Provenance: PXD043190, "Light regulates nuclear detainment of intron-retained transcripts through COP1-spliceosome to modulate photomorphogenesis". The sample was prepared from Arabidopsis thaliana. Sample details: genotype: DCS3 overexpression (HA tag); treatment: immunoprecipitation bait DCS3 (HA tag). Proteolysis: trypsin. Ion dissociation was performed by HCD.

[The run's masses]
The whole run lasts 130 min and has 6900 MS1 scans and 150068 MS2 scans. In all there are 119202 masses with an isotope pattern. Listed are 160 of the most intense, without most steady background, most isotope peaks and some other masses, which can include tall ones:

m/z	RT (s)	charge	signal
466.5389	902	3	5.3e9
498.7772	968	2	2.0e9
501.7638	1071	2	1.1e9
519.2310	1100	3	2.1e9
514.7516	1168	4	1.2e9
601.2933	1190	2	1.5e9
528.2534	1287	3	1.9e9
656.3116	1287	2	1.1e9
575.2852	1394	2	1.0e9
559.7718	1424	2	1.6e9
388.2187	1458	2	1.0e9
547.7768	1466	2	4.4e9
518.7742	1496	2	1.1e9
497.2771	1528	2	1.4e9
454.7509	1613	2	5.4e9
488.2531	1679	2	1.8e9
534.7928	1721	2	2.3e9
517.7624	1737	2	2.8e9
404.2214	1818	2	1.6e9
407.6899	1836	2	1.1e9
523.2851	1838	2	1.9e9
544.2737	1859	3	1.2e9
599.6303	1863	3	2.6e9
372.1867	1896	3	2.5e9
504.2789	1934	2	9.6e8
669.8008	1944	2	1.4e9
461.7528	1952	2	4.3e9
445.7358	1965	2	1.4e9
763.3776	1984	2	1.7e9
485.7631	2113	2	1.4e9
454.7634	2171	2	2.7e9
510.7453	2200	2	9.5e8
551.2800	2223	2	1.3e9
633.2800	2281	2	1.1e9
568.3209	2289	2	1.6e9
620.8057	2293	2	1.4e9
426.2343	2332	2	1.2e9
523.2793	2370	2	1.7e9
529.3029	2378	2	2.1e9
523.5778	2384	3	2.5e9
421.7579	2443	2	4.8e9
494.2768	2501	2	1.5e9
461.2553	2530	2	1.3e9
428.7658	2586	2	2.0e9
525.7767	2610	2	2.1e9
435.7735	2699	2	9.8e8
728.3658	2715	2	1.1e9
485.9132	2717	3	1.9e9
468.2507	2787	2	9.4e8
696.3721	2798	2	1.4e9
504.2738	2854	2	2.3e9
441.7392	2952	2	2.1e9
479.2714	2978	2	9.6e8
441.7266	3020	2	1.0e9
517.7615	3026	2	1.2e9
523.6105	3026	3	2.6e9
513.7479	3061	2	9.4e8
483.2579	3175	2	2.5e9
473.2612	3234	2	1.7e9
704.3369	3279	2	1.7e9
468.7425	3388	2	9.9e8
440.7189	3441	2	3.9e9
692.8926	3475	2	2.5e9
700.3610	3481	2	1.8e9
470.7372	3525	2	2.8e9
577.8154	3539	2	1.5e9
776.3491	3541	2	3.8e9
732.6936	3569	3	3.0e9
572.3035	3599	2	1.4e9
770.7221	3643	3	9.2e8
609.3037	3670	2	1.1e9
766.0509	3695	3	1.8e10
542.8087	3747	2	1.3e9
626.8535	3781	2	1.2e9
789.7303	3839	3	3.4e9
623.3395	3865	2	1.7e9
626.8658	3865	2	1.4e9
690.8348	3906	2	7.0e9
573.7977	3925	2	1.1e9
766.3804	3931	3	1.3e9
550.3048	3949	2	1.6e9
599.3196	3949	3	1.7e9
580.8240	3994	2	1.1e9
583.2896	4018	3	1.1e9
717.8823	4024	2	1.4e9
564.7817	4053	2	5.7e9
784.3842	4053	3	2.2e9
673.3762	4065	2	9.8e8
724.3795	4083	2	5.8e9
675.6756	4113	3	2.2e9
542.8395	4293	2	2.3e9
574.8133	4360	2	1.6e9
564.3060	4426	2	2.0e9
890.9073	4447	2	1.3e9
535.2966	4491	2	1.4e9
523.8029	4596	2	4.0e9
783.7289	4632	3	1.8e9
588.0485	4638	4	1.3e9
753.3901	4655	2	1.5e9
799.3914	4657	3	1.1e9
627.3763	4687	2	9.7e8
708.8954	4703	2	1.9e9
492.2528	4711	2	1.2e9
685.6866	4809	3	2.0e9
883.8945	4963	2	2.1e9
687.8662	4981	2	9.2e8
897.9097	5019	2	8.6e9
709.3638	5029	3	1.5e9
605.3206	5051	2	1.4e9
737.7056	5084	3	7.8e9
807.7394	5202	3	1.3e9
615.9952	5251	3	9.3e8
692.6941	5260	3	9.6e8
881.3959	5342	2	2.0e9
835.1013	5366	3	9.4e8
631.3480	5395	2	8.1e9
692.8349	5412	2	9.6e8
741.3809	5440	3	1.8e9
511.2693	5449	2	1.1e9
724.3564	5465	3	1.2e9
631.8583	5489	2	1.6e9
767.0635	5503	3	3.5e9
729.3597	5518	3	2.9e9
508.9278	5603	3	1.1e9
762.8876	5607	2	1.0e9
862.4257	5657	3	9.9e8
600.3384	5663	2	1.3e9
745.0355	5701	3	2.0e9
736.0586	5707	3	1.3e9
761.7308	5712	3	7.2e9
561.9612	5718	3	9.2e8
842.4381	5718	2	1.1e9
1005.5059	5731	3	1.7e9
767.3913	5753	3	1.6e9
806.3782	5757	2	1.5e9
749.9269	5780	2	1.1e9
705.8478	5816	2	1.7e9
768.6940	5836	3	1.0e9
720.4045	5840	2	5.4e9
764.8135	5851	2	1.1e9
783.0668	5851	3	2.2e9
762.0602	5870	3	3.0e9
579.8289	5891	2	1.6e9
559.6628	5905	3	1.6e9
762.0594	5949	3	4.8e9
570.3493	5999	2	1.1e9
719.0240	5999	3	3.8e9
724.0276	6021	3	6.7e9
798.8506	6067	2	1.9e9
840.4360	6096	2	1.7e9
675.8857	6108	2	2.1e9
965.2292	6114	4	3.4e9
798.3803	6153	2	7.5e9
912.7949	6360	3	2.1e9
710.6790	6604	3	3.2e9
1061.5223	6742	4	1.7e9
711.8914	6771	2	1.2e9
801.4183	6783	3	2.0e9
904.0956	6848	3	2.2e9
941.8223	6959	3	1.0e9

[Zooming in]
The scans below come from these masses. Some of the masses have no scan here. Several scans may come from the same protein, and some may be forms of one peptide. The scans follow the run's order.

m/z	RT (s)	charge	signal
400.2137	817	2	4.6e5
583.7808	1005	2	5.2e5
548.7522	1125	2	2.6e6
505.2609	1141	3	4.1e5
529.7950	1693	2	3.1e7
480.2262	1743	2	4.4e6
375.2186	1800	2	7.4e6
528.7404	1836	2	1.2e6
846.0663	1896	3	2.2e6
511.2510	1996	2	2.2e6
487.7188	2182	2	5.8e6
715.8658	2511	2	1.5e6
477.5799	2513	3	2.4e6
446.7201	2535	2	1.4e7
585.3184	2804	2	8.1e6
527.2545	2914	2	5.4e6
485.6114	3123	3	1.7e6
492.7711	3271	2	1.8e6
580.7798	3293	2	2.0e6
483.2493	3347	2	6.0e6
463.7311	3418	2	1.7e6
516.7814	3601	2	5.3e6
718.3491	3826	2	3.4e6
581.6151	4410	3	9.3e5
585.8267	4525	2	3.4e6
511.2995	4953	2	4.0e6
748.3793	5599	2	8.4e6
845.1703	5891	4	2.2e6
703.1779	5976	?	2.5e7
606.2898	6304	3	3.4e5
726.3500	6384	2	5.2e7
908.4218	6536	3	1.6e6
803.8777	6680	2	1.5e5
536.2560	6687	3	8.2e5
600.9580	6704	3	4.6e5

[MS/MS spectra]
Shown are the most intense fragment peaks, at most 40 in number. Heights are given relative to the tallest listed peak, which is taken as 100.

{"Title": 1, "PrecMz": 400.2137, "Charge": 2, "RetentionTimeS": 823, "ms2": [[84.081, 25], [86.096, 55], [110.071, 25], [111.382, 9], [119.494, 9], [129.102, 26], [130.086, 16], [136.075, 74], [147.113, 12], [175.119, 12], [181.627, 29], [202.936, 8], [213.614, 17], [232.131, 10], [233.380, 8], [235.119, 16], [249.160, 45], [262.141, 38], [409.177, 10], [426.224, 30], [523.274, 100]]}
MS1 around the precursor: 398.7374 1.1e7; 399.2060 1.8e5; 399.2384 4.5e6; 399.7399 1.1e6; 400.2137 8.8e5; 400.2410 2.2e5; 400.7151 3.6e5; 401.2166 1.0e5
Explained peaks: -
Peptide call: none found

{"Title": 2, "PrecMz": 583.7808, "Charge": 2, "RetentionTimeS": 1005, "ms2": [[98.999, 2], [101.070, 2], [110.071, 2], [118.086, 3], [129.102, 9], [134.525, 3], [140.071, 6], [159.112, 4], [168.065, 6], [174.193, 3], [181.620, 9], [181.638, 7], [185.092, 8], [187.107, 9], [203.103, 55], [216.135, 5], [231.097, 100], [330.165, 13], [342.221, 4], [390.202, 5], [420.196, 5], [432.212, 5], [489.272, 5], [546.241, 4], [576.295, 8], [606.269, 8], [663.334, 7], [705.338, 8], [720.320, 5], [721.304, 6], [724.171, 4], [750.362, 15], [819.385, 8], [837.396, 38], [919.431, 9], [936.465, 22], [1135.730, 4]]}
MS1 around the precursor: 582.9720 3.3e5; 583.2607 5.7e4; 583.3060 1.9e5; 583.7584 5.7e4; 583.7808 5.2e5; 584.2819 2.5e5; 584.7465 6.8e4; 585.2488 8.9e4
Explained peaks: 118.086 -> y1+ | 489.272 -> y4+ | 576.295 -> y5+ | 663.334 -> y6+ | 750.362 -> y7+ | 837.396 -> y8+ | 936.465 -> y9+ | 231.097 -> b2+ | 330.165 -> b3+ | 819.385 -> y8-H2O+ | 919.431 -> y9-NH3+ | 203.103 -> a2+ | 159.112 -> int(VS-CO) | 187.107 -> int(VS) | 216.135 -> int(SK) | 432.212 -> int(SSKE)
Peptide call: TEVSSSSKENV, probability 99%
Source protein: Sec-independent protein translocase protein TATA, chloroplastic (TATA, Q9LKU2)

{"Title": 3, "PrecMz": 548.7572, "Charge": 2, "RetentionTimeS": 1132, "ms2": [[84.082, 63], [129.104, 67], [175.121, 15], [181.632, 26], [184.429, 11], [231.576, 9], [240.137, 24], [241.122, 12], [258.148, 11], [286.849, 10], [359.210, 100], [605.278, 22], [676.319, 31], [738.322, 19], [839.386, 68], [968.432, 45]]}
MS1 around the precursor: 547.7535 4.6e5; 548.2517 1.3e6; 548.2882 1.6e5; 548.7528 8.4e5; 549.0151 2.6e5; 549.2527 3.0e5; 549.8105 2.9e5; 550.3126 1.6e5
Explained peaks: 175.121 -> y1+ | 359.210 -> y3+ | 605.278 -> y5+ | 676.319 -> y6+ | 839.386 -> y7+ | 968.432 -> y8+ | 258.148 -> b2+ | 738.322 -> b6+ | 240.137 -> b2-H2O+ | 241.122 -> b2-NH3+ | 84.082 -> K-NH3 immonium
Peptide call: KEYAMDPSR, probability 99%
Source protein: Nitrate reductase [NADH] 2 (NIA2, P11035)

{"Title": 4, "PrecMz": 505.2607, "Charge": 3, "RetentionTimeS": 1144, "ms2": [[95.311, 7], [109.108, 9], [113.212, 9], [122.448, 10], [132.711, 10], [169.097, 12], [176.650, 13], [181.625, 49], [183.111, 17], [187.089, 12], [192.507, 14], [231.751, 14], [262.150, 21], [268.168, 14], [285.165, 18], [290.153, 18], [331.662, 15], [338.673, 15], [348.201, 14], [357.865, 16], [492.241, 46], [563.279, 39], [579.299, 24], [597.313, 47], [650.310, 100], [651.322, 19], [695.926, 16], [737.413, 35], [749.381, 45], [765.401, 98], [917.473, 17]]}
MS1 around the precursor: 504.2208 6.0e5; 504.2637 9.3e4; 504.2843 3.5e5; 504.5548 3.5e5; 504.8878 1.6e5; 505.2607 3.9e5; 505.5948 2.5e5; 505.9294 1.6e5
Explained peaks: 262.150 -> y2+ | 492.241 -> y4+ | 563.279 -> y5+ | 650.310 -> y6+ | 749.381 -> y7+ | 917.473 -> y9+ | 285.165 -> b2+ | 597.313 -> b5+ | 765.401 -> b7+ | 579.299 -> b5-H2O+ | 290.153 -> b5-H2O++ | 169.097 -> int(PA) | 268.168 -> int(PAV)
Peptide call: RQPQSPAVSATESR, probability 99%
Source protein: Heme-binding-like protein At3g10130, chloroplastic (At3g10130, Q9SR77)

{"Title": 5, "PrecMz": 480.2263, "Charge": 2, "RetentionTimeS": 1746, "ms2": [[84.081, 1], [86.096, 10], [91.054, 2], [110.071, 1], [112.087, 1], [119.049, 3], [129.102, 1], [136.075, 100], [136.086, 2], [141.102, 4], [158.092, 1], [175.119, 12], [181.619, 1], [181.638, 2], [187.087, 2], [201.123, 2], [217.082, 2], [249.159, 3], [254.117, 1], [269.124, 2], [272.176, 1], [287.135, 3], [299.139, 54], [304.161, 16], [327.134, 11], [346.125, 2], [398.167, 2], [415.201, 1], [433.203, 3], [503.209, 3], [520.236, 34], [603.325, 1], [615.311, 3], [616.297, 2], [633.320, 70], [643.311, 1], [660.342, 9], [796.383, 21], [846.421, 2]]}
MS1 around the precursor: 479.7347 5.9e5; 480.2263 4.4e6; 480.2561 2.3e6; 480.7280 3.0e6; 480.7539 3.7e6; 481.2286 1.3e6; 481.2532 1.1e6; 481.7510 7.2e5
Explained peaks: 175.119 -> y1+ | 304.161 -> y2+ | 433.203 -> y3+ | 520.236 -> y4+ | 633.320 -> y5+ | 796.383 -> y6+ | 327.134 -> b2+ | 158.092 -> y1-NH3+ | 287.135 -> y2-NH3+ | 503.209 -> y4-NH3+ | 615.311 -> y5-H2O+ | 616.297 -> y5-NH3+ | 299.139 -> a2+ | 201.123 -> int(IS) | 217.082 -> int(SE) | 346.125 -> int(SEE) | 86.096 -> L/I immonium | 112.087 -> R-NH3 immonium | 136.075 -> Y immonium
Peptide call: YYISEER, probability 99%
Source protein: Protein STRICTOSIDINE SYNTHASE-LIKE 4 (SSL4, Q9SD07) (or a close relative)

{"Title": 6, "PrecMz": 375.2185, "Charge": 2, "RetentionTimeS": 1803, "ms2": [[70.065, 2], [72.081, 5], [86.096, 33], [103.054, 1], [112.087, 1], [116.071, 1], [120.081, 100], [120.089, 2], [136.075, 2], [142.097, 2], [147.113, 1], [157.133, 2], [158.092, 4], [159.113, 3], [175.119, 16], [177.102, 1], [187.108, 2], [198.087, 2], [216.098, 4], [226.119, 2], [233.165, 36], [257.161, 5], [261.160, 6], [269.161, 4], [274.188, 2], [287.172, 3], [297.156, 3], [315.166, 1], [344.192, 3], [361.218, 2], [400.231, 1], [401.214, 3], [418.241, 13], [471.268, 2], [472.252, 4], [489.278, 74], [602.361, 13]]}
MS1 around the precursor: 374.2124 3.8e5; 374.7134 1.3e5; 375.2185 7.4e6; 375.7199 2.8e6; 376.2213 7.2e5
Explained peaks: 175.119 -> y1+ | 274.188 -> y2+ | 361.218 -> y3+ | 418.241 -> y4+ | 489.278 -> y5+ | 602.361 -> y6+ | 261.160 -> b2+ | 158.092 -> y1-NH3+ | 257.161 -> y2-NH3+ | 344.192 -> y3-NH3+ | 400.231 -> y4-H2O+ | 401.214 -> y4-NH3+ | 471.268 -> y5-H2O+ | 472.252 -> y5-NH3+ | 233.165 -> a2+ | 159.113 -> int(SV-CO) | 187.108 -> int(SV) | 198.087 -> int(AGS-H2O) | 216.098 -> int(AGS) | 315.166 -> int(AGSV) | 72.081 -> V immonium | 86.096 -> L/I immonium | 112.087 -> R-NH3 immonium | 120.081 -> F immonium
Peptide call: FLAGSVR, probability 99%
Source protein: AT5G66420 protein (At5g66420, Q9FJZ7)

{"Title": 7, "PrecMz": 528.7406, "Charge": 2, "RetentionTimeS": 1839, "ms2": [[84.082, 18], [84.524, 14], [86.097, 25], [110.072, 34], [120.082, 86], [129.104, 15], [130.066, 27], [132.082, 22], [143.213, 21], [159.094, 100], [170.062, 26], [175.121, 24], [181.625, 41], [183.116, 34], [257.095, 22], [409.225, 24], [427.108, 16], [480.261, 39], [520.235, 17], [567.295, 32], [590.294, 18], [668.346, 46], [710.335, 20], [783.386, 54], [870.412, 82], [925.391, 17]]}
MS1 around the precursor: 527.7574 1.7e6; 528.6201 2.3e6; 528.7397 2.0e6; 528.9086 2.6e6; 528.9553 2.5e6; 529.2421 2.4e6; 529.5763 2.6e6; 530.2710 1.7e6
Explained peaks: 175.121 -> y1+ | 409.225 -> y3+ | 480.261 -> y4+ | 567.295 -> y5+ | 668.346 -> y6+ | 870.412 -> y8+ | 520.235 -> parent-NH3++ | 159.094 -> W immonium
Peptide call: WSDTSAYAR, probability 99%
Source protein: Myosin-1 (VIII-1, Q9LHE9)

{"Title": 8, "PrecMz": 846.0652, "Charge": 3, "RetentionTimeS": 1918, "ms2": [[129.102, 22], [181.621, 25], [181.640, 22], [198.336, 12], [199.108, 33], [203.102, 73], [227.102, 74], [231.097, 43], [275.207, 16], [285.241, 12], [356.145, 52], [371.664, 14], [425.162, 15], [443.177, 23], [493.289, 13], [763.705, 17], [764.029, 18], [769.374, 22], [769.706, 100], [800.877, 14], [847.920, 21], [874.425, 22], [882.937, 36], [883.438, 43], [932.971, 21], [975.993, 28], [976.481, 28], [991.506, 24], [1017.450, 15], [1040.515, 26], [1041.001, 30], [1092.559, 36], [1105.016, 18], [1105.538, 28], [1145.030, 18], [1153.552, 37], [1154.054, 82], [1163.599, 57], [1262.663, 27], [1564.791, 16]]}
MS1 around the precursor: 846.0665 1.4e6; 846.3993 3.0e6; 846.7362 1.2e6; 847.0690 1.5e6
Explained peaks: 275.207 -> y2+ | 991.506 -> y8+ | 1092.559 -> y9+ | 1163.599 -> y10+ | 1262.663 -> y11+ | 1564.791 -> y14+ | 882.937 -> y16++ | 975.993 -> y18++ | 1040.515 -> y19++ | 1105.016 -> y20++ | 1153.552 -> y21++ | 769.374 -> y21+++ | 231.097 -> b2+ | 129.102 -> y1-H2O+ | 874.425 -> y16-NH3++ | 1145.030 -> y21-NH3++ | 203.102 -> a2+ | 356.145 -> int(EPE) | 443.177 -> int(PEES) | 883.438 -> y16++ 13C | 1154.054 -> y21++ 13C
Peptide call: TEPEESVAESSQVATSNKEEEKK, probability 99%
Source protein: Sec-independent protein translocase protein TATA, chloroplastic (TATA, Q9LKU2)

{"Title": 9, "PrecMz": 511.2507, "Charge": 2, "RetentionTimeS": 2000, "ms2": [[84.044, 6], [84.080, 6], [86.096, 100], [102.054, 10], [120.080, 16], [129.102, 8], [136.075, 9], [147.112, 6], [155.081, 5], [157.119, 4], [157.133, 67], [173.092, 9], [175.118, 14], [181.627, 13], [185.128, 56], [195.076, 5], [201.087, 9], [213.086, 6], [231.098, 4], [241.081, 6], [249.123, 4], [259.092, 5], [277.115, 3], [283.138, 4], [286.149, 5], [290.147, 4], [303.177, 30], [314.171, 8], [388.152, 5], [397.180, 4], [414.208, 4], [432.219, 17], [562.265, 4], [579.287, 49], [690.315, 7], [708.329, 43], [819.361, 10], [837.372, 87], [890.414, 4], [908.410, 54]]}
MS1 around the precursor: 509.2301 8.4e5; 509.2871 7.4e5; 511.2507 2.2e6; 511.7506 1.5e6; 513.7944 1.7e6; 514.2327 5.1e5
Explained peaks: 175.118 -> y1+ | 303.177 -> y2+ | 432.219 -> y3+ | 579.287 -> y4+ | 290.147 -> y4++ | 708.329 -> y5+ | 837.372 -> y6+ | 908.410 -> y7+ | 185.128 -> b2+ | 314.171 -> b3+ | 286.149 -> y2-NH3+ | 414.208 -> y3-H2O+ | 562.265 -> y4-NH3+ | 690.315 -> y5-H2O+ | 819.361 -> y6-H2O+ | 157.133 -> a2+ | 173.092 -> int(AE-CO) | 201.087 -> int(AE) | 231.098 -> int(EE-CO) | 241.081 -> int(EE-H2O) | 249.123 -> int(EF-CO) | 259.092 -> int(EE) | 277.115 -> int(EF) | 84.044 -> E-H2O immonium | 86.096 -> L/I immonium | 102.054 -> E immonium | 120.080 -> F immonium
Peptide call: LAEEFEQR, probability 99%
Source protein: Myosin-1 (VIII-1, Q9LHE9)

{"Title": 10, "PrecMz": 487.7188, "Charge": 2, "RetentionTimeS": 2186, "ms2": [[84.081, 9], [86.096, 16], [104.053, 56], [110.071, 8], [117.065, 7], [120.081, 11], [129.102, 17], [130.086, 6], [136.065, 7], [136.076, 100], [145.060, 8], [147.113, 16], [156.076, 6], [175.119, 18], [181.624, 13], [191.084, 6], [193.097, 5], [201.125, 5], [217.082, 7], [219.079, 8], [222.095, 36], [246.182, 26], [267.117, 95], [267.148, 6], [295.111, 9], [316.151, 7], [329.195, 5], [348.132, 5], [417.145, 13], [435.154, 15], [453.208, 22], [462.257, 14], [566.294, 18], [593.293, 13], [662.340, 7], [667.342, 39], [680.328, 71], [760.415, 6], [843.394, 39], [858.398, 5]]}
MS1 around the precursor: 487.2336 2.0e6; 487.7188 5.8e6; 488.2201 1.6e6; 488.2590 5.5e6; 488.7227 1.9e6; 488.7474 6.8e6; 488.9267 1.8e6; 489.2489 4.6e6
Explained peaks: 147.113 -> y1+ | 246.182 -> y2+ | 462.257 -> y4+ | 593.293 -> y5+ | 680.328 -> y6+ | 843.394 -> y7+ | 295.111 -> b2+ | 129.102 -> y1-H2O+ | 130.086 -> y1-NH3+ | 267.117 -> a2+ | 191.084 -> int(SM-CO) | 217.082 -> int(SE) | 219.079 -> int(SM) | 316.151 -> int(SEV) | 435.154 -> int(SMSE) | 84.081 -> K-NH3 immonium | 104.053 -> M immonium | 136.076 -> Y immonium
Peptide call: MYSMSEVK, probability 99%
Source protein: Nitrate reductase [NADH] 2 (NIA2, P11035)

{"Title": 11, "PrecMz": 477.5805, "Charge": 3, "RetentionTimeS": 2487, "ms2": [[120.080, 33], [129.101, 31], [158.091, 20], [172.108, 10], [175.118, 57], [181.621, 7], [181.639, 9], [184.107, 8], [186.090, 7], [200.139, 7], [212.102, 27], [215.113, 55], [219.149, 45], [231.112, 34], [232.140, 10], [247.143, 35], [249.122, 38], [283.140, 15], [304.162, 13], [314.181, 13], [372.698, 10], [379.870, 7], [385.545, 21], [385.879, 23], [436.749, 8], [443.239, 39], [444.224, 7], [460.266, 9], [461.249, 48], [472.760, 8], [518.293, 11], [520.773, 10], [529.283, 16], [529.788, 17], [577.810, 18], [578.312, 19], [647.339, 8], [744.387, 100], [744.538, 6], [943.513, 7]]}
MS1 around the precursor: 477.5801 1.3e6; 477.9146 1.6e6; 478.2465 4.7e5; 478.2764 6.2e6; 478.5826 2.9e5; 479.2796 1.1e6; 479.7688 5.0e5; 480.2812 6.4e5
Explained peaks: 175.118 -> y1+ | 304.162 -> y2+ | 518.293 -> y4+ | 647.339 -> y5+ | 744.387 -> y6+ | 372.698 -> y6++ | 436.749 -> y7++ | 943.513 -> y8+ | 529.283 -> y9++ | 577.810 -> y10++ | 385.545 -> y10+++ | 158.091 -> y1-NH3+ | 520.773 -> y9-NH3++ | 249.122 -> a2+ | 184.107 -> int(PN-CO) | 200.139 -> int(AK) | 212.102 -> int(PN) | 283.140 -> int(PNA) | 314.181 -> int(NAK) | 120.080 -> F immonium | 385.879 -> y10+++ 13C | 529.788 -> y9++ 13C | 578.312 -> y10++ 13C
Peptide call: EFPNAKPETLER, probability 99%
Source protein: AT5G66420 protein (At5g66420, Q9FJZ7)

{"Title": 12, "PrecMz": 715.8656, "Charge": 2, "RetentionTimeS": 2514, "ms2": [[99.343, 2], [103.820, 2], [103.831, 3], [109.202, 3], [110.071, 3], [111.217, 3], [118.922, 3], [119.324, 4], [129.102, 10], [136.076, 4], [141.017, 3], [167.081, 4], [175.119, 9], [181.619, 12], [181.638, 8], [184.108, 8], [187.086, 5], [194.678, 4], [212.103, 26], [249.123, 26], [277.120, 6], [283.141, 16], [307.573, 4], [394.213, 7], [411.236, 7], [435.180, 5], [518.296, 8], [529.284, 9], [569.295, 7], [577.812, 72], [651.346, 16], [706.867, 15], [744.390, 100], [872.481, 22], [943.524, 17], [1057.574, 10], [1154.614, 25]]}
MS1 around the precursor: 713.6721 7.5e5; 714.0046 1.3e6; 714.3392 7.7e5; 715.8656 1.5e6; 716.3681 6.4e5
Same neutral mass as scan 11, at another charge and at about the same time. The peaks in common include scan 11's y1+, y4+, y6+, y8+, y9++ and y10++.
Explained peaks: 175.119 -> y1+ | 518.296 -> y4+ | 744.390 -> y6+ | 872.481 -> y7+ | 943.524 -> y8+ | 1057.574 -> y9+ | 529.284 -> y9++ | 1154.614 -> y10+ | 577.812 -> y10++ | 651.346 -> y11++ | 277.120 -> b2+ | 569.295 -> y10-NH3++ | 249.123 -> a2+ | 706.867 -> parent-H2O++ | 184.108 -> int(PN-CO) | 212.103 -> int(PN) | 283.141 -> int(PNA) | 411.236 -> int(PNAK)
Peptide call: EFPNAKPETLER, probability 99%
Source protein: AT5G66420 protein (At5g66420, Q9FJZ7)

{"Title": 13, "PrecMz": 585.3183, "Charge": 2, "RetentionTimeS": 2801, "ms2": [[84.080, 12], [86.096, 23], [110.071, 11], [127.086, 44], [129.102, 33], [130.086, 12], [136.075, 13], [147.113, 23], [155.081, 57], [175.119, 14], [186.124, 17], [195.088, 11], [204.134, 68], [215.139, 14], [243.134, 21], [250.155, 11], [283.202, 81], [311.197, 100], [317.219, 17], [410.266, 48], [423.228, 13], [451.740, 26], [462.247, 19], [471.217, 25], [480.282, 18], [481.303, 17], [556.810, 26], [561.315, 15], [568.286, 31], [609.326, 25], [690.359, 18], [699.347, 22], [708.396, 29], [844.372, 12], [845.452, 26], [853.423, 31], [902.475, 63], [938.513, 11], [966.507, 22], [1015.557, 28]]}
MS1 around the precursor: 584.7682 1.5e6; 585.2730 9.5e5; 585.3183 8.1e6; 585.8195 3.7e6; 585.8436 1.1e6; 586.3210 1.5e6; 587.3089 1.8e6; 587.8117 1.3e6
Explained peaks: 147.113 -> y1+ | 204.134 -> y2+ | 317.219 -> y3+ | 480.282 -> y4+ | 609.326 -> y5+ | 708.396 -> y6+ | 845.452 -> y7+ | 423.228 -> y7++ | 902.475 -> y8+ | 451.740 -> y8++ | 1015.557 -> y9+ | 556.810 -> y10++ | 155.081 -> b2+ | 462.247 -> b5+ | 561.315 -> b6+ | 690.359 -> b7+ | 853.423 -> b8+ | 966.507 -> b9+ | 129.102 -> y1-H2O+ | 130.086 -> y1-NH3+ | 186.124 -> y2-H2O+ | 250.155 -> b3-H2O+ | 127.086 -> a2+ | 938.513 -> a9+ | 195.088 -> int(GH) | 84.080 -> K-NH3 immonium | 86.096 -> L/I immonium | 110.071 -> H immonium | 136.075 -> Y immonium
Peptide call: GPLGHVEYLGK, probability 99%
Source protein: Nitrate reductase [NADH] 2 (NIA2, P11035)

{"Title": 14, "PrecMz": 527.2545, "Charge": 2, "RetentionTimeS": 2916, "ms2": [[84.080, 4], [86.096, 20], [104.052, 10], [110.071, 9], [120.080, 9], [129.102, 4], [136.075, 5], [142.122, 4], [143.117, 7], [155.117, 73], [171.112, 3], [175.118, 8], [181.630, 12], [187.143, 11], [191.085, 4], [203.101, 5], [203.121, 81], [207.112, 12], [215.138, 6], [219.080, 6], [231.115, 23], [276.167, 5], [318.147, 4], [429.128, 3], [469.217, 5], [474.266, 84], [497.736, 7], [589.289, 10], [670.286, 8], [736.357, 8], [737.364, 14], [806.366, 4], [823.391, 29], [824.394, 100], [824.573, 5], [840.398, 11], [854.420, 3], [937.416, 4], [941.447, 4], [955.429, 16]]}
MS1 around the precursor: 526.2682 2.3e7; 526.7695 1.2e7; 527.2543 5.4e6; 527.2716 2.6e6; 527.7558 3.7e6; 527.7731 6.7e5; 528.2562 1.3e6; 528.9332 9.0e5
Explained peaks: 175.118 -> y1+ | 276.167 -> y2+ | 474.266 -> y4+ | 589.289 -> y5+ | 736.357 -> y6+ | 823.391 -> y7+ | 231.115 -> b2+ | 318.147 -> b3+ | 806.366 -> y7-NH3+ | 203.121 -> a2+ | 191.085 -> int(MS-CO) | 203.101 -> int(TT) | 219.080 -> int(MS) | 104.052 -> M immonium | 120.080 -> F immonium
Peptide call: VMSFDPTTR, probability 99%
Source protein: Protein STRICTOSIDINE SYNTHASE-LIKE 4 (SSL4, Q9SD07)

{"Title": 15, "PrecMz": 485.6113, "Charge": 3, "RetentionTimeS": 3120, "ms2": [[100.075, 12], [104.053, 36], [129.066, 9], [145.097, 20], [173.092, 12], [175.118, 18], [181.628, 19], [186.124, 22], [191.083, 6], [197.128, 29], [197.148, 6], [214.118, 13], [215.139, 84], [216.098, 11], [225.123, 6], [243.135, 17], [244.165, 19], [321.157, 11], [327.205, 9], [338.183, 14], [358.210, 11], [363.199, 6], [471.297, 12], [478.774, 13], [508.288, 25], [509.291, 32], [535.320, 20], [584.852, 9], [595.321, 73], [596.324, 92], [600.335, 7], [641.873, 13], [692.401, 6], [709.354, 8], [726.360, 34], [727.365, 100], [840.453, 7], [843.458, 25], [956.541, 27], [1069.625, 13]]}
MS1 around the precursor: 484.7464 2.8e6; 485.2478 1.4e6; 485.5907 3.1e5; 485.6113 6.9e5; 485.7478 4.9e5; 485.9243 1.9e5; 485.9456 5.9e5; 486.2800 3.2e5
Explained peaks: 244.165 -> y2+ | 358.210 -> y3+ | 471.297 -> y4+ | 600.335 -> y5+ | 843.458 -> y7+ | 956.541 -> y8+ | 478.774 -> y8++ | 1069.625 -> y9+ | 535.320 -> y9++ | 584.852 -> y10++ | 641.873 -> y11++ | 692.401 -> y12++ | 173.092 -> b2+ | 145.097 -> a2+ | 327.205 -> int(NVL)
Peptide call: ATNVLLDKELNPK, probability 99%
Source protein: Probable leucine-rich repeat receptor-like serine/threonine-protein kinase At3g14840 (LRR-RLK, C0LGN2)

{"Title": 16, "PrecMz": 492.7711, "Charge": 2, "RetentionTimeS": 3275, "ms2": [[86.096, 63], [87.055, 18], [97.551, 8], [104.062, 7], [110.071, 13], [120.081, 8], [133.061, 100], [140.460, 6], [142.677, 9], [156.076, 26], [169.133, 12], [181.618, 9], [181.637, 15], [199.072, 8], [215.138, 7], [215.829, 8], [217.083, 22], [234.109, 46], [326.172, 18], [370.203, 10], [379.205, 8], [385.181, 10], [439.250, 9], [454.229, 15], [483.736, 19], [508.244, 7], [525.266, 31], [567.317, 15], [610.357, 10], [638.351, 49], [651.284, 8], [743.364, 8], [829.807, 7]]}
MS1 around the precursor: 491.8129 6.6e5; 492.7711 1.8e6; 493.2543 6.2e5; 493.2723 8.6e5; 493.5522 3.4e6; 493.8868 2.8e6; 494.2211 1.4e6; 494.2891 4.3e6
Explained peaks: 133.061 -> y1+ | 234.109 -> y2+ | 439.250 -> b4+ | 567.317 -> b5+ | 638.351 -> b6+ | 217.083 -> y2-NH3+ | 610.357 -> a6+ | 215.138 -> int(IT) | 326.172 -> int(PVE) | 454.229 -> int(PVEQ) | 525.266 -> int(PVEQA) | 86.096 -> L/I immonium | 87.055 -> N immonium
Peptide call: LPVEQAITN, probability 99%
Source protein: AT5G66420 protein (At5g66420, Q9FJZ7)

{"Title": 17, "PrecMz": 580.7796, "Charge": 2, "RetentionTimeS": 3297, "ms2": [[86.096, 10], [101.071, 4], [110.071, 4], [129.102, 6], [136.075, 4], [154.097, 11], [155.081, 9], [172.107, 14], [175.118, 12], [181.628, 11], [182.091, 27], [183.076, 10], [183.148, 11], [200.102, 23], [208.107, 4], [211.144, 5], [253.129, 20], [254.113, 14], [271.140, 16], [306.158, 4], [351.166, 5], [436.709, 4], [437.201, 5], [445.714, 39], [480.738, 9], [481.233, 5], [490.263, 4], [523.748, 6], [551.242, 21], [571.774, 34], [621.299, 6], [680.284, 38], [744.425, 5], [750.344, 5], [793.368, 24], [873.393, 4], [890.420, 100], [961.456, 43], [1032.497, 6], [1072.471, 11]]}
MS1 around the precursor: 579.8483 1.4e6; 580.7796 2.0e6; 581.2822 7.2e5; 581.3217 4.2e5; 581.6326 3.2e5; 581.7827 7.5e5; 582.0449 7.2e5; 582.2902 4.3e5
Explained peaks: 175.118 -> y1+ | 306.158 -> y2+ | 437.201 -> y3+ | 551.242 -> y4+ | 680.284 -> y5+ | 793.368 -> y6+ | 890.420 -> y7+ | 445.714 -> y7++ | 961.456 -> y8+ | 481.233 -> y8++ | 1032.497 -> y9+ | 200.102 -> b2+ | 271.140 -> b3+ | 873.393 -> y7-NH3+ | 436.709 -> y7-H2O++ | 182.091 -> b2-H2O+ | 183.076 -> b2-NH3+ | 253.129 -> b3-H2O+ | 254.113 -> b3-NH3+ | 351.166 -> b4-NH3+ | 101.071 -> a1+ | 172.107 -> a2+ | 571.774 -> parent-H2O++ | 183.148 -> int(PL-CO) | 211.144 -> int(PL) | 86.096 -> L/I immonium
Peptide call: QAAPLENMMR, probability 99%
Source protein: AT3G11560 protein (At3g11560, Q8H0W4)

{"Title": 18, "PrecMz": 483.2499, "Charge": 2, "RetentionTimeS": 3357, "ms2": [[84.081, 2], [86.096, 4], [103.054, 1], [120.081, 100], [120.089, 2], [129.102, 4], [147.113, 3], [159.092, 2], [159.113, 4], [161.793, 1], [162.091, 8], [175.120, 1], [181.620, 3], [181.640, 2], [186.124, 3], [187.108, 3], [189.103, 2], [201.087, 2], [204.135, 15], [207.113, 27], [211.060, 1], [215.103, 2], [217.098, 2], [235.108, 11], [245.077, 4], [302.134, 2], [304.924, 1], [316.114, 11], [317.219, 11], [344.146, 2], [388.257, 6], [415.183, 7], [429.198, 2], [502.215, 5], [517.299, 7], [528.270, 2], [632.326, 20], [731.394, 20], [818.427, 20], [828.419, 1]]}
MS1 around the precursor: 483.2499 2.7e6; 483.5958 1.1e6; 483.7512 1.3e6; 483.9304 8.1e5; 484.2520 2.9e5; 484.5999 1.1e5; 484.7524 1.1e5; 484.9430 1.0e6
Explained peaks: 147.113 -> y1+ | 204.135 -> y2+ | 317.219 -> y3+ | 388.257 -> y4+ | 517.299 -> y5+ | 632.326 -> y6+ | 731.394 -> y7+ | 818.427 -> y8+ | 235.108 -> b2+ | 129.102 -> y1-H2O+ | 186.124 -> y2-H2O+ | 187.108 -> y2-NH3+ | 217.098 -> b2-H2O+ | 207.113 -> a2+ | 201.087 -> int(EA) | 215.103 -> int(VD) | 245.077 -> int(DE) | 302.134 -> int(SVD) | 316.114 -> int(DEA) | 344.146 -> int(VDE) | 415.183 -> int(VDEA) | 429.198 -> int(DEAI) | 84.081 -> K-NH3 immonium | 86.096 -> L/I immonium | 120.081 -> F immonium
Peptide call: FSVDEAIGK, probability 99%
Source protein: CRAL-TRIO domain-containing protein (Q9FML7)

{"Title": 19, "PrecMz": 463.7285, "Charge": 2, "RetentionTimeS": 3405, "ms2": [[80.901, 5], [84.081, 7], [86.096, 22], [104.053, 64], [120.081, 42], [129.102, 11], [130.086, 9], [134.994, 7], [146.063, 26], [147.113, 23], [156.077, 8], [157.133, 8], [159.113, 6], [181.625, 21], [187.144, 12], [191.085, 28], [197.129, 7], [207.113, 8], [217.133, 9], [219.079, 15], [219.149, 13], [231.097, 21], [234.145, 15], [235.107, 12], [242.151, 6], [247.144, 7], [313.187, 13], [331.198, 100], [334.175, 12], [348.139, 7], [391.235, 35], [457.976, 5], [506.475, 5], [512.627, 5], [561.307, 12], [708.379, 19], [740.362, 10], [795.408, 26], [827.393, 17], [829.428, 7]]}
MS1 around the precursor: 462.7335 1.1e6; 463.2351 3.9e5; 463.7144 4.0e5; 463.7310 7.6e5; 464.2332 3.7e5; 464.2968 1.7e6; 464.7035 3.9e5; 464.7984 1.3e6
Explained peaks: 147.113 -> y1+ | 234.145 -> y2+ | 331.198 -> y3+ | 561.307 -> y5+ | 708.379 -> y6+ | 795.408 -> y7+ | 219.079 -> b2+ | 129.102 -> y1-H2O+ | 130.086 -> y1-NH3+ | 313.187 -> y3-H2O+ | 348.139 -> b3-H2O+ | 191.085 -> a2+ | 207.113 -> int(SF-CO) | 219.149 -> int(FV-CO) | 235.107 -> int(SF) | 247.144 -> int(FV) | 334.175 -> int(SFV) | 84.081 -> K-NH3 immonium | 104.053 -> M immonium | 120.081 -> F immonium
Peptide call: MSFVMPSK, probability 99%
Source protein: Heme-binding-like protein At3g10130, chloroplastic (At3g10130, Q9SR77)

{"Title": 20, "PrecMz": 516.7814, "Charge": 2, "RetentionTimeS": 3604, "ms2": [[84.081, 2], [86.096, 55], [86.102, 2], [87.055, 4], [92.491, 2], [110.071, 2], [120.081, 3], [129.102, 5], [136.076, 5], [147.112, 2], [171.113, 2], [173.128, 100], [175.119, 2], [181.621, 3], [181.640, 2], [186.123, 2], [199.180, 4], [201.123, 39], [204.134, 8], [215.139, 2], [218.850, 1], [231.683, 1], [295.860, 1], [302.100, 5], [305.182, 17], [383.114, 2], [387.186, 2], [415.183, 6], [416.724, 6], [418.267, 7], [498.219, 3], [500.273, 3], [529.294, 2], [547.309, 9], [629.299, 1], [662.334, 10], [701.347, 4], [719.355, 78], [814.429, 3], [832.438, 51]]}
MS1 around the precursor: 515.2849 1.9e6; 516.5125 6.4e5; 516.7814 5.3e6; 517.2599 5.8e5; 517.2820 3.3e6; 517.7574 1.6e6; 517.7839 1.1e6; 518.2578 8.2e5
Explained peaks: 147.112 -> y1+ | 204.134 -> y2+ | 305.182 -> y3+ | 418.267 -> y4+ | 547.309 -> y5+ | 662.334 -> y6+ | 719.355 -> y7+ | 832.438 -> y8+ | 416.724 -> y8++ | 201.123 -> b2+ | 129.102 -> y1-H2O+ | 186.123 -> y2-H2O+ | 529.294 -> y5-H2O+ | 701.347 -> y7-H2O+ | 814.429 -> y8-H2O+ | 173.128 -> a2+ | 171.113 -> int(IG) | 215.139 -> int(LT) | 302.100 -> int(GDE) | 415.183 -> int(IGDE) | 84.081 -> K-NH3 immonium | 86.096 -> L/I immonium
Peptide call: SLIGDELTGK, probability 99%
Source protein: AT3G11560 protein (At3g11560, Q8H0W4)

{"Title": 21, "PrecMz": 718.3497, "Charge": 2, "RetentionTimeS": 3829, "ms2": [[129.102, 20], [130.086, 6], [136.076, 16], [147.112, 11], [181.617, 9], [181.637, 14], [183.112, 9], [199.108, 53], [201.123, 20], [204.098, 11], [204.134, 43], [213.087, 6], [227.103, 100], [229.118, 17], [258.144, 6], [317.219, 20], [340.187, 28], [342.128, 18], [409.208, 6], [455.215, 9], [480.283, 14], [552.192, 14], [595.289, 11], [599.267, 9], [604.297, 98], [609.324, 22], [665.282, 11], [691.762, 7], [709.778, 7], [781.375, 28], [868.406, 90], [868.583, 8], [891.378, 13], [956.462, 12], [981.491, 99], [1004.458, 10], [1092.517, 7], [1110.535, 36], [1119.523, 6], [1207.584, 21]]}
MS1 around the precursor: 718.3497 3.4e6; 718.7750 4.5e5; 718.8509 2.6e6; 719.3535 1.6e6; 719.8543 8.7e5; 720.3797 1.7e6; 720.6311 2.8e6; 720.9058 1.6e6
Explained peaks: 147.112 -> y1+ | 204.134 -> y2+ | 317.219 -> y3+ | 480.283 -> y4+ | 609.324 -> y5+ | 781.375 -> y7+ | 868.406 -> y8+ | 981.491 -> y9+ | 1110.535 -> y10+ | 1207.584 -> y11+ | 604.297 -> y11++ | 229.118 -> b2+ | 455.215 -> b4+ | 129.102 -> y1-H2O+ | 130.086 -> y1-NH3+ | 1092.517 -> y10-H2O+ | 595.289 -> y11-H2O++ | 201.123 -> a2+ | 199.108 -> int(PE-CO) | 213.087 -> int(DP) | 227.103 -> int(PE) | 258.144 -> int(LSG) | 340.187 -> int(PEL) | 342.128 -> int(DPE) | 599.267 -> int(PELSGD) | 136.076 -> Y immonium
Peptide call: LDPELSGDEYIGK, probability 99%
Source protein: AT3G11560 protein (At3g11560, Q8H0W4)

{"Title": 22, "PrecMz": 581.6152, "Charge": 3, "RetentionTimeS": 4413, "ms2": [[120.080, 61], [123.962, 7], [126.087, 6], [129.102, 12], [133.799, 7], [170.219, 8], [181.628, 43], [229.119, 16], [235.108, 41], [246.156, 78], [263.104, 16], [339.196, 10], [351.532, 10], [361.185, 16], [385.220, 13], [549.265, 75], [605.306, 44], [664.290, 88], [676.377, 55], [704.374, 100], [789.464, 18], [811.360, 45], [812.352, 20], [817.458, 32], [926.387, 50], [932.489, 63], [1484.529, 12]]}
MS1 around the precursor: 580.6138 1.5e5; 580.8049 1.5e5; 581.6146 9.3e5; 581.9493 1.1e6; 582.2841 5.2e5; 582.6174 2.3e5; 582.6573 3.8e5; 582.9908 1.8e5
Explained peaks: 246.156 -> y2+ | 361.185 -> y3+ | 549.265 -> y5+ | 664.290 -> y6+ | 811.360 -> y7+ | 926.387 -> y8+ | 385.220 -> b3+ | 605.306 -> b5+ | 704.374 -> b6+ | 817.458 -> b7+ | 932.489 -> b8+ | 676.377 -> a6+ | 789.464 -> a7+ | 229.119 -> int(LD) | 235.108 -> int(DF-CO) | 263.104 -> int(DF) | 120.080 -> F immonium
Peptide call: LRDYGVLDFDSTDAR, probability 99%
Source protein: Nuclear pore complex protein NUP93A (NUP93A, O22224)

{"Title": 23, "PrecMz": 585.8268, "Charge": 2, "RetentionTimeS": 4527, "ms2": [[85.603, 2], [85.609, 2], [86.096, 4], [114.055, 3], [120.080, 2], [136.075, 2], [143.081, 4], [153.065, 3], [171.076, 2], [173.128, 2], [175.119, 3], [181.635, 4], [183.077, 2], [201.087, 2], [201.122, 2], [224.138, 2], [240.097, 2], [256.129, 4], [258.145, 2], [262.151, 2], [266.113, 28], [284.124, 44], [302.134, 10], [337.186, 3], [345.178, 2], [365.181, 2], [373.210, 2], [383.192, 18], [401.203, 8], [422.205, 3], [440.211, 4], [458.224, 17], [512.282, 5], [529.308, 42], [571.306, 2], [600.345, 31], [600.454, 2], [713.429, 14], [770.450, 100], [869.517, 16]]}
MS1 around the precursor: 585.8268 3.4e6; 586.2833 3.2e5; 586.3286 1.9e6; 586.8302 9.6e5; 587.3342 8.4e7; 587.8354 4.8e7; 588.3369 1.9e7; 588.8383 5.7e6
Explained peaks: 175.119 -> y1+ | 262.151 -> y2+ | 529.308 -> y5+ | 600.345 -> y6+ | 713.429 -> y7+ | 770.450 -> y8+ | 869.517 -> y9+ | 114.055 -> b1+ | 201.087 -> b2+ | 302.134 -> b3+ | 401.203 -> b4+ | 458.224 -> b5+ | 571.306 -> b6+ | 512.282 -> y5-NH3+ | 183.077 -> b2-H2O+ | 284.124 -> b3-H2O+ | 383.192 -> b4-H2O+ | 440.211 -> b5-H2O+ | 373.210 -> a4+ | 173.128 -> int(TV-CO) | 201.122 -> int(TV) | 258.145 -> int(TVG) | 345.178 -> int(STVG) | 86.096 -> L/I immonium
Peptide call: (ac)-ASTVGLAPGLSR, probability 99%
Source protein: Conserved oligomeric Golgi complex subunit 6 (COG6, Q6NMI3)

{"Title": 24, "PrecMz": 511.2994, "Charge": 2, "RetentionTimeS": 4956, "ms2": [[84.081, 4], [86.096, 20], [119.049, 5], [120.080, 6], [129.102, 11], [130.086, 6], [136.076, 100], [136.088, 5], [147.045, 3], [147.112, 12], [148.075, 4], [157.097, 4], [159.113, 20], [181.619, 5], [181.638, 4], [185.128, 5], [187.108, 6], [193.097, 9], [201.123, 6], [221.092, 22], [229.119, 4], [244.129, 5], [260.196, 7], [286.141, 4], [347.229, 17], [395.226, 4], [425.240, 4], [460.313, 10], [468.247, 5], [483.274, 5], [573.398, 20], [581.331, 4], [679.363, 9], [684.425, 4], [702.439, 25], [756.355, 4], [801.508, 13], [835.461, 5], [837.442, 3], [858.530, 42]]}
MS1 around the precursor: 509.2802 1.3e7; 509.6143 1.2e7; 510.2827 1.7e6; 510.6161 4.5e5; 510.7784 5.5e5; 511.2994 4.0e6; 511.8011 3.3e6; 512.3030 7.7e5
Explained peaks: 147.112 -> y1+ | 260.196 -> y2+ | 347.229 -> y3+ | 460.313 -> y4+ | 573.398 -> y5+ | 702.439 -> y6+ | 801.508 -> y7+ | 858.530 -> y8+ | 221.092 -> b2+ | 129.102 -> y1-H2O+ | 130.086 -> y1-NH3+ | 684.425 -> y6-H2O+ | 193.097 -> a2+ | 157.097 -> int(GV) | 201.123 -> int(LS) | 229.119 -> int(VE) | 286.141 -> int(GVE) | 84.081 -> K-NH3 immonium | 86.096 -> L/I immonium | 136.076 -> Y immonium
Peptide call: YGVELLSIK, probability 99%
Source protein: Protein STRICTOSIDINE SYNTHASE-LIKE 4 (SSL4, Q9SD07)

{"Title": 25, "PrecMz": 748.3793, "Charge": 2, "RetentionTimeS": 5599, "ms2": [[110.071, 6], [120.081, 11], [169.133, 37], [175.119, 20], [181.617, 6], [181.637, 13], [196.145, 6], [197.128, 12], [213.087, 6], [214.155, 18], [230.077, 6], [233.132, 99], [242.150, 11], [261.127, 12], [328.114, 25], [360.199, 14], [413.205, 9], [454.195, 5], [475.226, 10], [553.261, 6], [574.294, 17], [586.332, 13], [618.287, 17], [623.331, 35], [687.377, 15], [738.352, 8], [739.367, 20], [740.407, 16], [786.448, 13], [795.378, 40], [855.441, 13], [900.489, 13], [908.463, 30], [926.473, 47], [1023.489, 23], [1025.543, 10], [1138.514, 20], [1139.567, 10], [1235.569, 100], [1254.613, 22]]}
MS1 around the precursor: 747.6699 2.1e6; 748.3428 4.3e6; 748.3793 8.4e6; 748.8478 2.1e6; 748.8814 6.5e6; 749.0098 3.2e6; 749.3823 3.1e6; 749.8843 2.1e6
Explained peaks: 175.119 -> y1+ | 740.407 -> y6+ | 855.441 -> y7+ | 926.473 -> y8+ | 1025.543 -> y9+ | 1254.613 -> y11+ | 242.150 -> b2+ | 908.463 -> y8-H2O+ | 454.195 -> b4-NH3+ | 553.261 -> b5-NH3+ | 214.155 -> a2+ | 120.081 -> F immonium
Peptide call: QIDNVADFAFVTR, probability 99%
Source protein: AT5G66420 protein (At5g66420, Q9FJZ7)

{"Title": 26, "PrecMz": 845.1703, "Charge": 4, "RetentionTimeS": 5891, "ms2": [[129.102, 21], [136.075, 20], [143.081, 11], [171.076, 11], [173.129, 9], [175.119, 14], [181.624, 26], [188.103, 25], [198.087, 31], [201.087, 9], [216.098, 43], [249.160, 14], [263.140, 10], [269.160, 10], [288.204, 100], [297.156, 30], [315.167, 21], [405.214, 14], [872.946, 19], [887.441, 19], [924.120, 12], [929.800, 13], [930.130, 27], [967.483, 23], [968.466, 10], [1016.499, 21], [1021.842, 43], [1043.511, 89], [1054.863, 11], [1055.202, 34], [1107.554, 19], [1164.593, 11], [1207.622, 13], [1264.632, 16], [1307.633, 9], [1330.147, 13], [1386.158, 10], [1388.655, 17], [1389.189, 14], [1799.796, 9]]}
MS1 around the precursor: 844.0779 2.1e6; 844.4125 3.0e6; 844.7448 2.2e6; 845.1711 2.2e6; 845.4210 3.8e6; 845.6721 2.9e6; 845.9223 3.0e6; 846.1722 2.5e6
Explained peaks: -
Peptide call: no peptide assigned

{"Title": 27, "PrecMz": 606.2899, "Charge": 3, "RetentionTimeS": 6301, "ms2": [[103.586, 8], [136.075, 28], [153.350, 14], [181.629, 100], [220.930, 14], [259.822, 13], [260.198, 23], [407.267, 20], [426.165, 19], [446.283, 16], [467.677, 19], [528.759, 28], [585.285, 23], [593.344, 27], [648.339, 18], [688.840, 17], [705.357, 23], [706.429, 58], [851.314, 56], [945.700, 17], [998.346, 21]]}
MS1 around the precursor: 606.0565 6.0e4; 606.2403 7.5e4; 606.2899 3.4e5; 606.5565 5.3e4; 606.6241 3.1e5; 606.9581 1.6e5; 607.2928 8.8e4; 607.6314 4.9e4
Explained peaks: 260.198 -> y2+ | 407.267 -> y3+ | 593.344 -> y4+ | 706.429 -> y5+ | 851.314 -> b7+ | 426.165 -> b7++ | 998.346 -> b8+ | 136.075 -> Y immonium
Peptide call: YGRDDEDM(ox)ILWFLK, probability 90%
Source protein: CRAL-TRIO domain-containing protein (Q9FML7)

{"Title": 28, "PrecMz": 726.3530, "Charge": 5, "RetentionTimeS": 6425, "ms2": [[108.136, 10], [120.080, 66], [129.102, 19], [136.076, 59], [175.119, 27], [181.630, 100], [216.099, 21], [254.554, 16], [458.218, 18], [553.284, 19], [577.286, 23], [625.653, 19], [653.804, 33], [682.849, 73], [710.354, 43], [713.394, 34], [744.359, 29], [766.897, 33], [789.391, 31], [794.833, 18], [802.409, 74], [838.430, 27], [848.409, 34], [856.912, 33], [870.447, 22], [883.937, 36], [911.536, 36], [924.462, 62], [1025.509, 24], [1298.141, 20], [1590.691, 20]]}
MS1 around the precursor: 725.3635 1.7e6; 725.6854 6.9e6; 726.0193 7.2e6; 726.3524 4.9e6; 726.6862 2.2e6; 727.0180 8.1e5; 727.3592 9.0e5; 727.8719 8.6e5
Explained peaks: 175.119 -> y1+ | 924.462 -> y8+ | 1025.509 -> y9+ | 744.359 -> y13++ | 577.286 -> y15+++ | 653.804 -> b11++ | 710.354 -> b12++ | 766.897 -> b13++ | 802.409 -> b14++ | 883.937 -> b15++ | 856.912 -> y15-NH3++ | 120.080 -> F immonium | 136.076 -> Y immonium
Peptide call: KEYAMDPSRDIILAYMQNGEYLTPDHGFPVR at M+1, probability 85%; or KEYAMDPSRDIILAYMQN(deam)GEYLTPDHGFPVR, probability 5%
The extra dalton could be deamidation or an isotope peak.
Source protein: Nitrate reductase [NADH] 2 (NIA2, P11035)

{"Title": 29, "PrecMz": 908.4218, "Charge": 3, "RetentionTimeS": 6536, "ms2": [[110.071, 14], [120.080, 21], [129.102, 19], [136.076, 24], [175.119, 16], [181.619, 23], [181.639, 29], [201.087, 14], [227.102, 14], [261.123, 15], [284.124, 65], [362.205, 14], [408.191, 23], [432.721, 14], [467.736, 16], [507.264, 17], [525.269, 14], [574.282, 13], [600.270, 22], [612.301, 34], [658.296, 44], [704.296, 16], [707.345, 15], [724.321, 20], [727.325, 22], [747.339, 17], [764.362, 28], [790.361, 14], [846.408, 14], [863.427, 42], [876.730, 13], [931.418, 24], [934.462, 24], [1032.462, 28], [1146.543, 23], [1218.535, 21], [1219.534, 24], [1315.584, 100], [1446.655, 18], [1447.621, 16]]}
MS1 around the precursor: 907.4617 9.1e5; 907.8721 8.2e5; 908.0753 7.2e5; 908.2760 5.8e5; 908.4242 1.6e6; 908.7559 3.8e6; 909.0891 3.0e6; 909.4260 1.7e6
Explained peaks: 362.205 -> y4+ | 525.269 -> y5+ | 612.301 -> y6+ | 727.325 -> y7+ | 931.418 -> y9+ | 1032.462 -> y10+ | 1218.535 -> y12+ | 1315.584 -> y13+ | 658.296 -> y13++ | 764.362 -> b6+ | 863.427 -> b7+ | 934.462 -> b8+ | 129.102 -> y1-H2O+ | 600.270 -> b5-NH3+ | 747.339 -> b6-NH3+ | 846.408 -> b7-NH3+ | 1146.543 -> b10-H2O+ | 201.087 -> int(AE) | 227.102 -> int(EP) | 261.123 -> int(PY) | 284.124 -> int(PGE) | 408.191 -> int(PYF) | 507.264 -> int(PYFV) | 707.345 -> int(PYFVAE) | 120.080 -> F immonium | 136.076 -> Y immonium | 1219.534 -> y12+ 13C
Peptide call: QVEPYFVAETIMPGETGFDSYGASK, probability 90%
Source protein: Heme-binding-like protein At3g10130, chloroplastic (At3g10130, Q9SR77)

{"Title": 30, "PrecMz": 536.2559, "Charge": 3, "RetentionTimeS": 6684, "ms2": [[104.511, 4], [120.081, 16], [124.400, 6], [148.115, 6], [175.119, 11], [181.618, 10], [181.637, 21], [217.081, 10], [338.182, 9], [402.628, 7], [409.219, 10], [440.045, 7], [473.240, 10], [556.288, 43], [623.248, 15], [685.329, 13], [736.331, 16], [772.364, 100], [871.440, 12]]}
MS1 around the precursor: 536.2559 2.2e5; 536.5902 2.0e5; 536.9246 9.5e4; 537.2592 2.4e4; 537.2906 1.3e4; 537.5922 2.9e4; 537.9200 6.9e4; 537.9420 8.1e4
Explained peaks: 175.119 -> y1+ | 338.182 -> y2+ | 409.219 -> y3+ | 556.288 -> y4+ | 685.329 -> y5+ | 772.364 -> y6+ | 623.248 -> b5+ | 736.331 -> b6+ | 217.081 -> int(SE) | 120.081 -> F immonium
Peptide call: FTMDQLVSEFAYR, probability 99%
Source protein: Nitrate reductase [NADH] 2 (NIA2, P11035)

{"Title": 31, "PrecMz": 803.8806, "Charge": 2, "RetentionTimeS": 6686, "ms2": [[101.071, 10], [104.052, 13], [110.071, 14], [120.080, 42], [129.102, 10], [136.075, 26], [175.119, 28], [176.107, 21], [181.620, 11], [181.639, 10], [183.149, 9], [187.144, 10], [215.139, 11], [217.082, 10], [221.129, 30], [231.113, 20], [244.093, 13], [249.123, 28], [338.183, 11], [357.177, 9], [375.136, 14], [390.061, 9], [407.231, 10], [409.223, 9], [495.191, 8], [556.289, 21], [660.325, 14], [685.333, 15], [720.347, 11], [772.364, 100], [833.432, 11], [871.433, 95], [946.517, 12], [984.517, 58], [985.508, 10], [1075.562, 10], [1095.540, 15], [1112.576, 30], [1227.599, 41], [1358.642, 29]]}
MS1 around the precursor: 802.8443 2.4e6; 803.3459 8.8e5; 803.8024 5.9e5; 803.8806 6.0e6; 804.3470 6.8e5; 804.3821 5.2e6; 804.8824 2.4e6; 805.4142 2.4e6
The same neutral mass as scan 30, in a different charge state and at about the same time. The peaks in common include that scan's y1+, y2+, y3+, y4+, y5+ and y6+.
Explained peaks: 175.119 -> y1+ | 338.183 -> y2+ | 409.223 -> y3+ | 556.289 -> y4+ | 685.333 -> y5+ | 772.364 -> y6+ | 871.433 -> y7+ | 984.517 -> y8+ | 1112.576 -> y9+ | 1227.599 -> y10+ | 1358.642 -> y11+ | 249.123 -> b2+ | 495.191 -> b4+ | 1095.540 -> y9-NH3+ | 231.113 -> b2-H2O+ | 221.129 -> a2+ | 217.082 -> int(SE) | 244.093 -> int(DQ) | 357.177 -> int(DQL) | 375.136 -> int(MDQ) | 101.071 -> Q immonium | 104.052 -> M immonium | 120.080 -> F immonium | 136.075 -> Y immonium
Peptide call: FTMDQLVSEFAYR, probability 99%
Source protein: Nitrate reductase [NADH] 2 (NIA2, P11035)

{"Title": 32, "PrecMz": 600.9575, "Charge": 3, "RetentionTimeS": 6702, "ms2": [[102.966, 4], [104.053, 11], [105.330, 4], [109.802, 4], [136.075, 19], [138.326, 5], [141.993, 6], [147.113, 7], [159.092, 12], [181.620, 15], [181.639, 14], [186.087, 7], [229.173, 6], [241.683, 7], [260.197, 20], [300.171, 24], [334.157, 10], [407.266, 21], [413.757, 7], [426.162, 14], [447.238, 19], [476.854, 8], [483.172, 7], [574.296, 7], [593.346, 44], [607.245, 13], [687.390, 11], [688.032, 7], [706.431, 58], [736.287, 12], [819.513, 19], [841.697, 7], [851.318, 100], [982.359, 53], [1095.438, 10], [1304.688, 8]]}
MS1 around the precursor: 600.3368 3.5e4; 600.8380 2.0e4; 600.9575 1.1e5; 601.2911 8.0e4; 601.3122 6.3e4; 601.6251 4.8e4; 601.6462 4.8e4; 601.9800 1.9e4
Relative to scan 27, the neutral mass is about 16.00 Da lighter. Shared peaks include scan 27's b7+, b7++, y2+, y3+, y4+ and y5+. Moved by the same mass: that scan's b8+ to 982.359.
Explained peaks: 147.113 -> y1+ | 260.197 -> y2+ | 407.266 -> y3+ | 593.346 -> y4+ | 706.431 -> y5+ | 819.513 -> y6+ | 607.245 -> b5+ | 736.287 -> b6+ | 851.318 -> b7+ | 426.162 -> b7++ | 982.359 -> b8+ | 1095.438 -> b9+ | 483.172 -> b8-NH3++ | 300.171 -> int(LW) | 334.157 -> int(WF) | 447.238 -> int(LWF) | 104.053 -> M immonium | 136.075 -> Y immonium | 159.092 -> W immonium
Peptide call: YGRDDEDMILWFLK, probability 99%
Source protein: CRAL-TRIO domain-containing protein (Q9FML7)

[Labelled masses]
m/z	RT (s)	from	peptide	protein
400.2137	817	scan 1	not assigned	-
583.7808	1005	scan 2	TEVSSSSKENV	TATA
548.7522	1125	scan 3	KEYAMDPSR	NIA2
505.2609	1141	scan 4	RQPQSPAVSATESR	At3g10130
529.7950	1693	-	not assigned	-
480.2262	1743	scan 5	YYISEER	SSL4 (or a close relative)
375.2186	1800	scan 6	FLAGSVR	AT5G66420 protein (Q9FJZ7)
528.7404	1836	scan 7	WSDTSAYAR	VIII-1
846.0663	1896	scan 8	TEPEESVAESSQVATSNKEEEKK	TATA
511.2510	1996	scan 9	LAEEFEQR	VIII-1
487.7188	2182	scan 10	MYSMSEVK	NIA2
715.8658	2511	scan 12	EFPNAKPETLER	AT5G66420 protein (Q9FJZ7)
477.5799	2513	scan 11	EFPNAKPETLER	AT5G66420 protein (Q9FJZ7)
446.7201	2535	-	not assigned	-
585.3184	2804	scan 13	GPLGHVEYLGK	NIA2
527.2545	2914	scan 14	VMSFDPTTR	SSL4
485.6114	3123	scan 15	ATNVLLDKELNPK	LRR-RLK
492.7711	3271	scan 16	LPVEQAITN	AT5G66420 protein (Q9FJZ7)
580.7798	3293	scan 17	QAAPLENMMR	AT3G11560 protein (Q8H0W4)
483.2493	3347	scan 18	FSVDEAIGK	CRAL-TRIO domain-containing protein (Q9FML7)
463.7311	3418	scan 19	MSFVMPSK	At3g10130
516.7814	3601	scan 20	SLIGDELTGK	AT3G11560 protein (Q8H0W4)
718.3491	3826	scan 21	LDPELSGDEYIGK	AT3G11560 protein (Q8H0W4)
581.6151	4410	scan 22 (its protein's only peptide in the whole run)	LRDYGVLDFDSTDAR	NUP93A (rests on one peptide)
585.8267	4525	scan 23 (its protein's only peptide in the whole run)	(ac)-ASTVGLAPGLSR	COG6 (rests on one peptide)
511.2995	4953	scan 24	YGVELLSIK	SSL4
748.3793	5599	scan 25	QIDNVADFAFVTR	AT5G66420 protein (Q9FJZ7)
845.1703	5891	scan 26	not assigned	-
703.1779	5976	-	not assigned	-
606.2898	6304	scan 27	YGRDDEDM(ox)ILWFLK	CRAL-TRIO domain-containing protein (Q9FML7)
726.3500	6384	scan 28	KEYAMDPSRDIILAYMQNGEYLTPDHGFPVR at M+1	NIA2
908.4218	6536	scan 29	QVEPYFVAETIMPGETGFDSYGASK	At3g10130
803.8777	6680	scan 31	FTMDQLVSEFAYR	NIA2
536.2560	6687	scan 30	FTMDQLVSEFAYR	NIA2
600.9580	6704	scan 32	YGRDDEDMILWFLK	CRAL-TRIO domain-containing protein (Q9FML7)

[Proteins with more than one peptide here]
- Scans 2 and 8: 2 peptides of Sec-independent protein translocase protein TATA, chloroplastic (TATA, Q9LKU2). These scans cover residues 114-147 of its 147 residues.
- Scans 3, 10, 13, 28, 30 and 31: 5 peptides of Nitrate reductase [NADH] 2 (NIA2, P11035). These scans cover residues 171-183, 269-299, 544-551 and 764-774 of its 917 residues.
- Scans 4, 19 and 29: 3 peptides of Heme-binding-like protein At3g10130, chloroplastic (At3g10130, Q9SR77). These scans cover residues 50-63, 132-156 and 212-219 of its 309 residues.
- Scans 5, 14 and 24: 3 peptides of Protein STRICTOSIDINE SYNTHASE-LIKE 4 (SSL4, Q9SD07). These scans cover residues 198-206, 243-249 and 303-311 of its 370 residues. 1 of the peptides could also come from a close relative.
- Scans 6, 11, 12, 16 and 25: 4 peptides of AT5G66420 protein (At5g66420, Q9FJZ7). These scans cover residues 23-29, 58-70, 470-481 and 735-743 of its 754 residues.
- Scans 7 and 9: 2 peptides of Myosin-1 (VIII-1, Q9LHE9). These scans cover residues 103-111 and 1077-1084 of its 1166 residues.
- Scans 17, 20 and 21: 3 peptides of AT3G11560 protein (At3g11560, Q8H0W4). These scans cover residues 194-203, 661-673 and 780-789 of its 872 residues.
- Scans 18, 27 and 32: 2 peptides of CRAL-TRIO domain-containing protein (Q9FML7). These scans cover residues 32-45 and 49-57 of its 268 residues.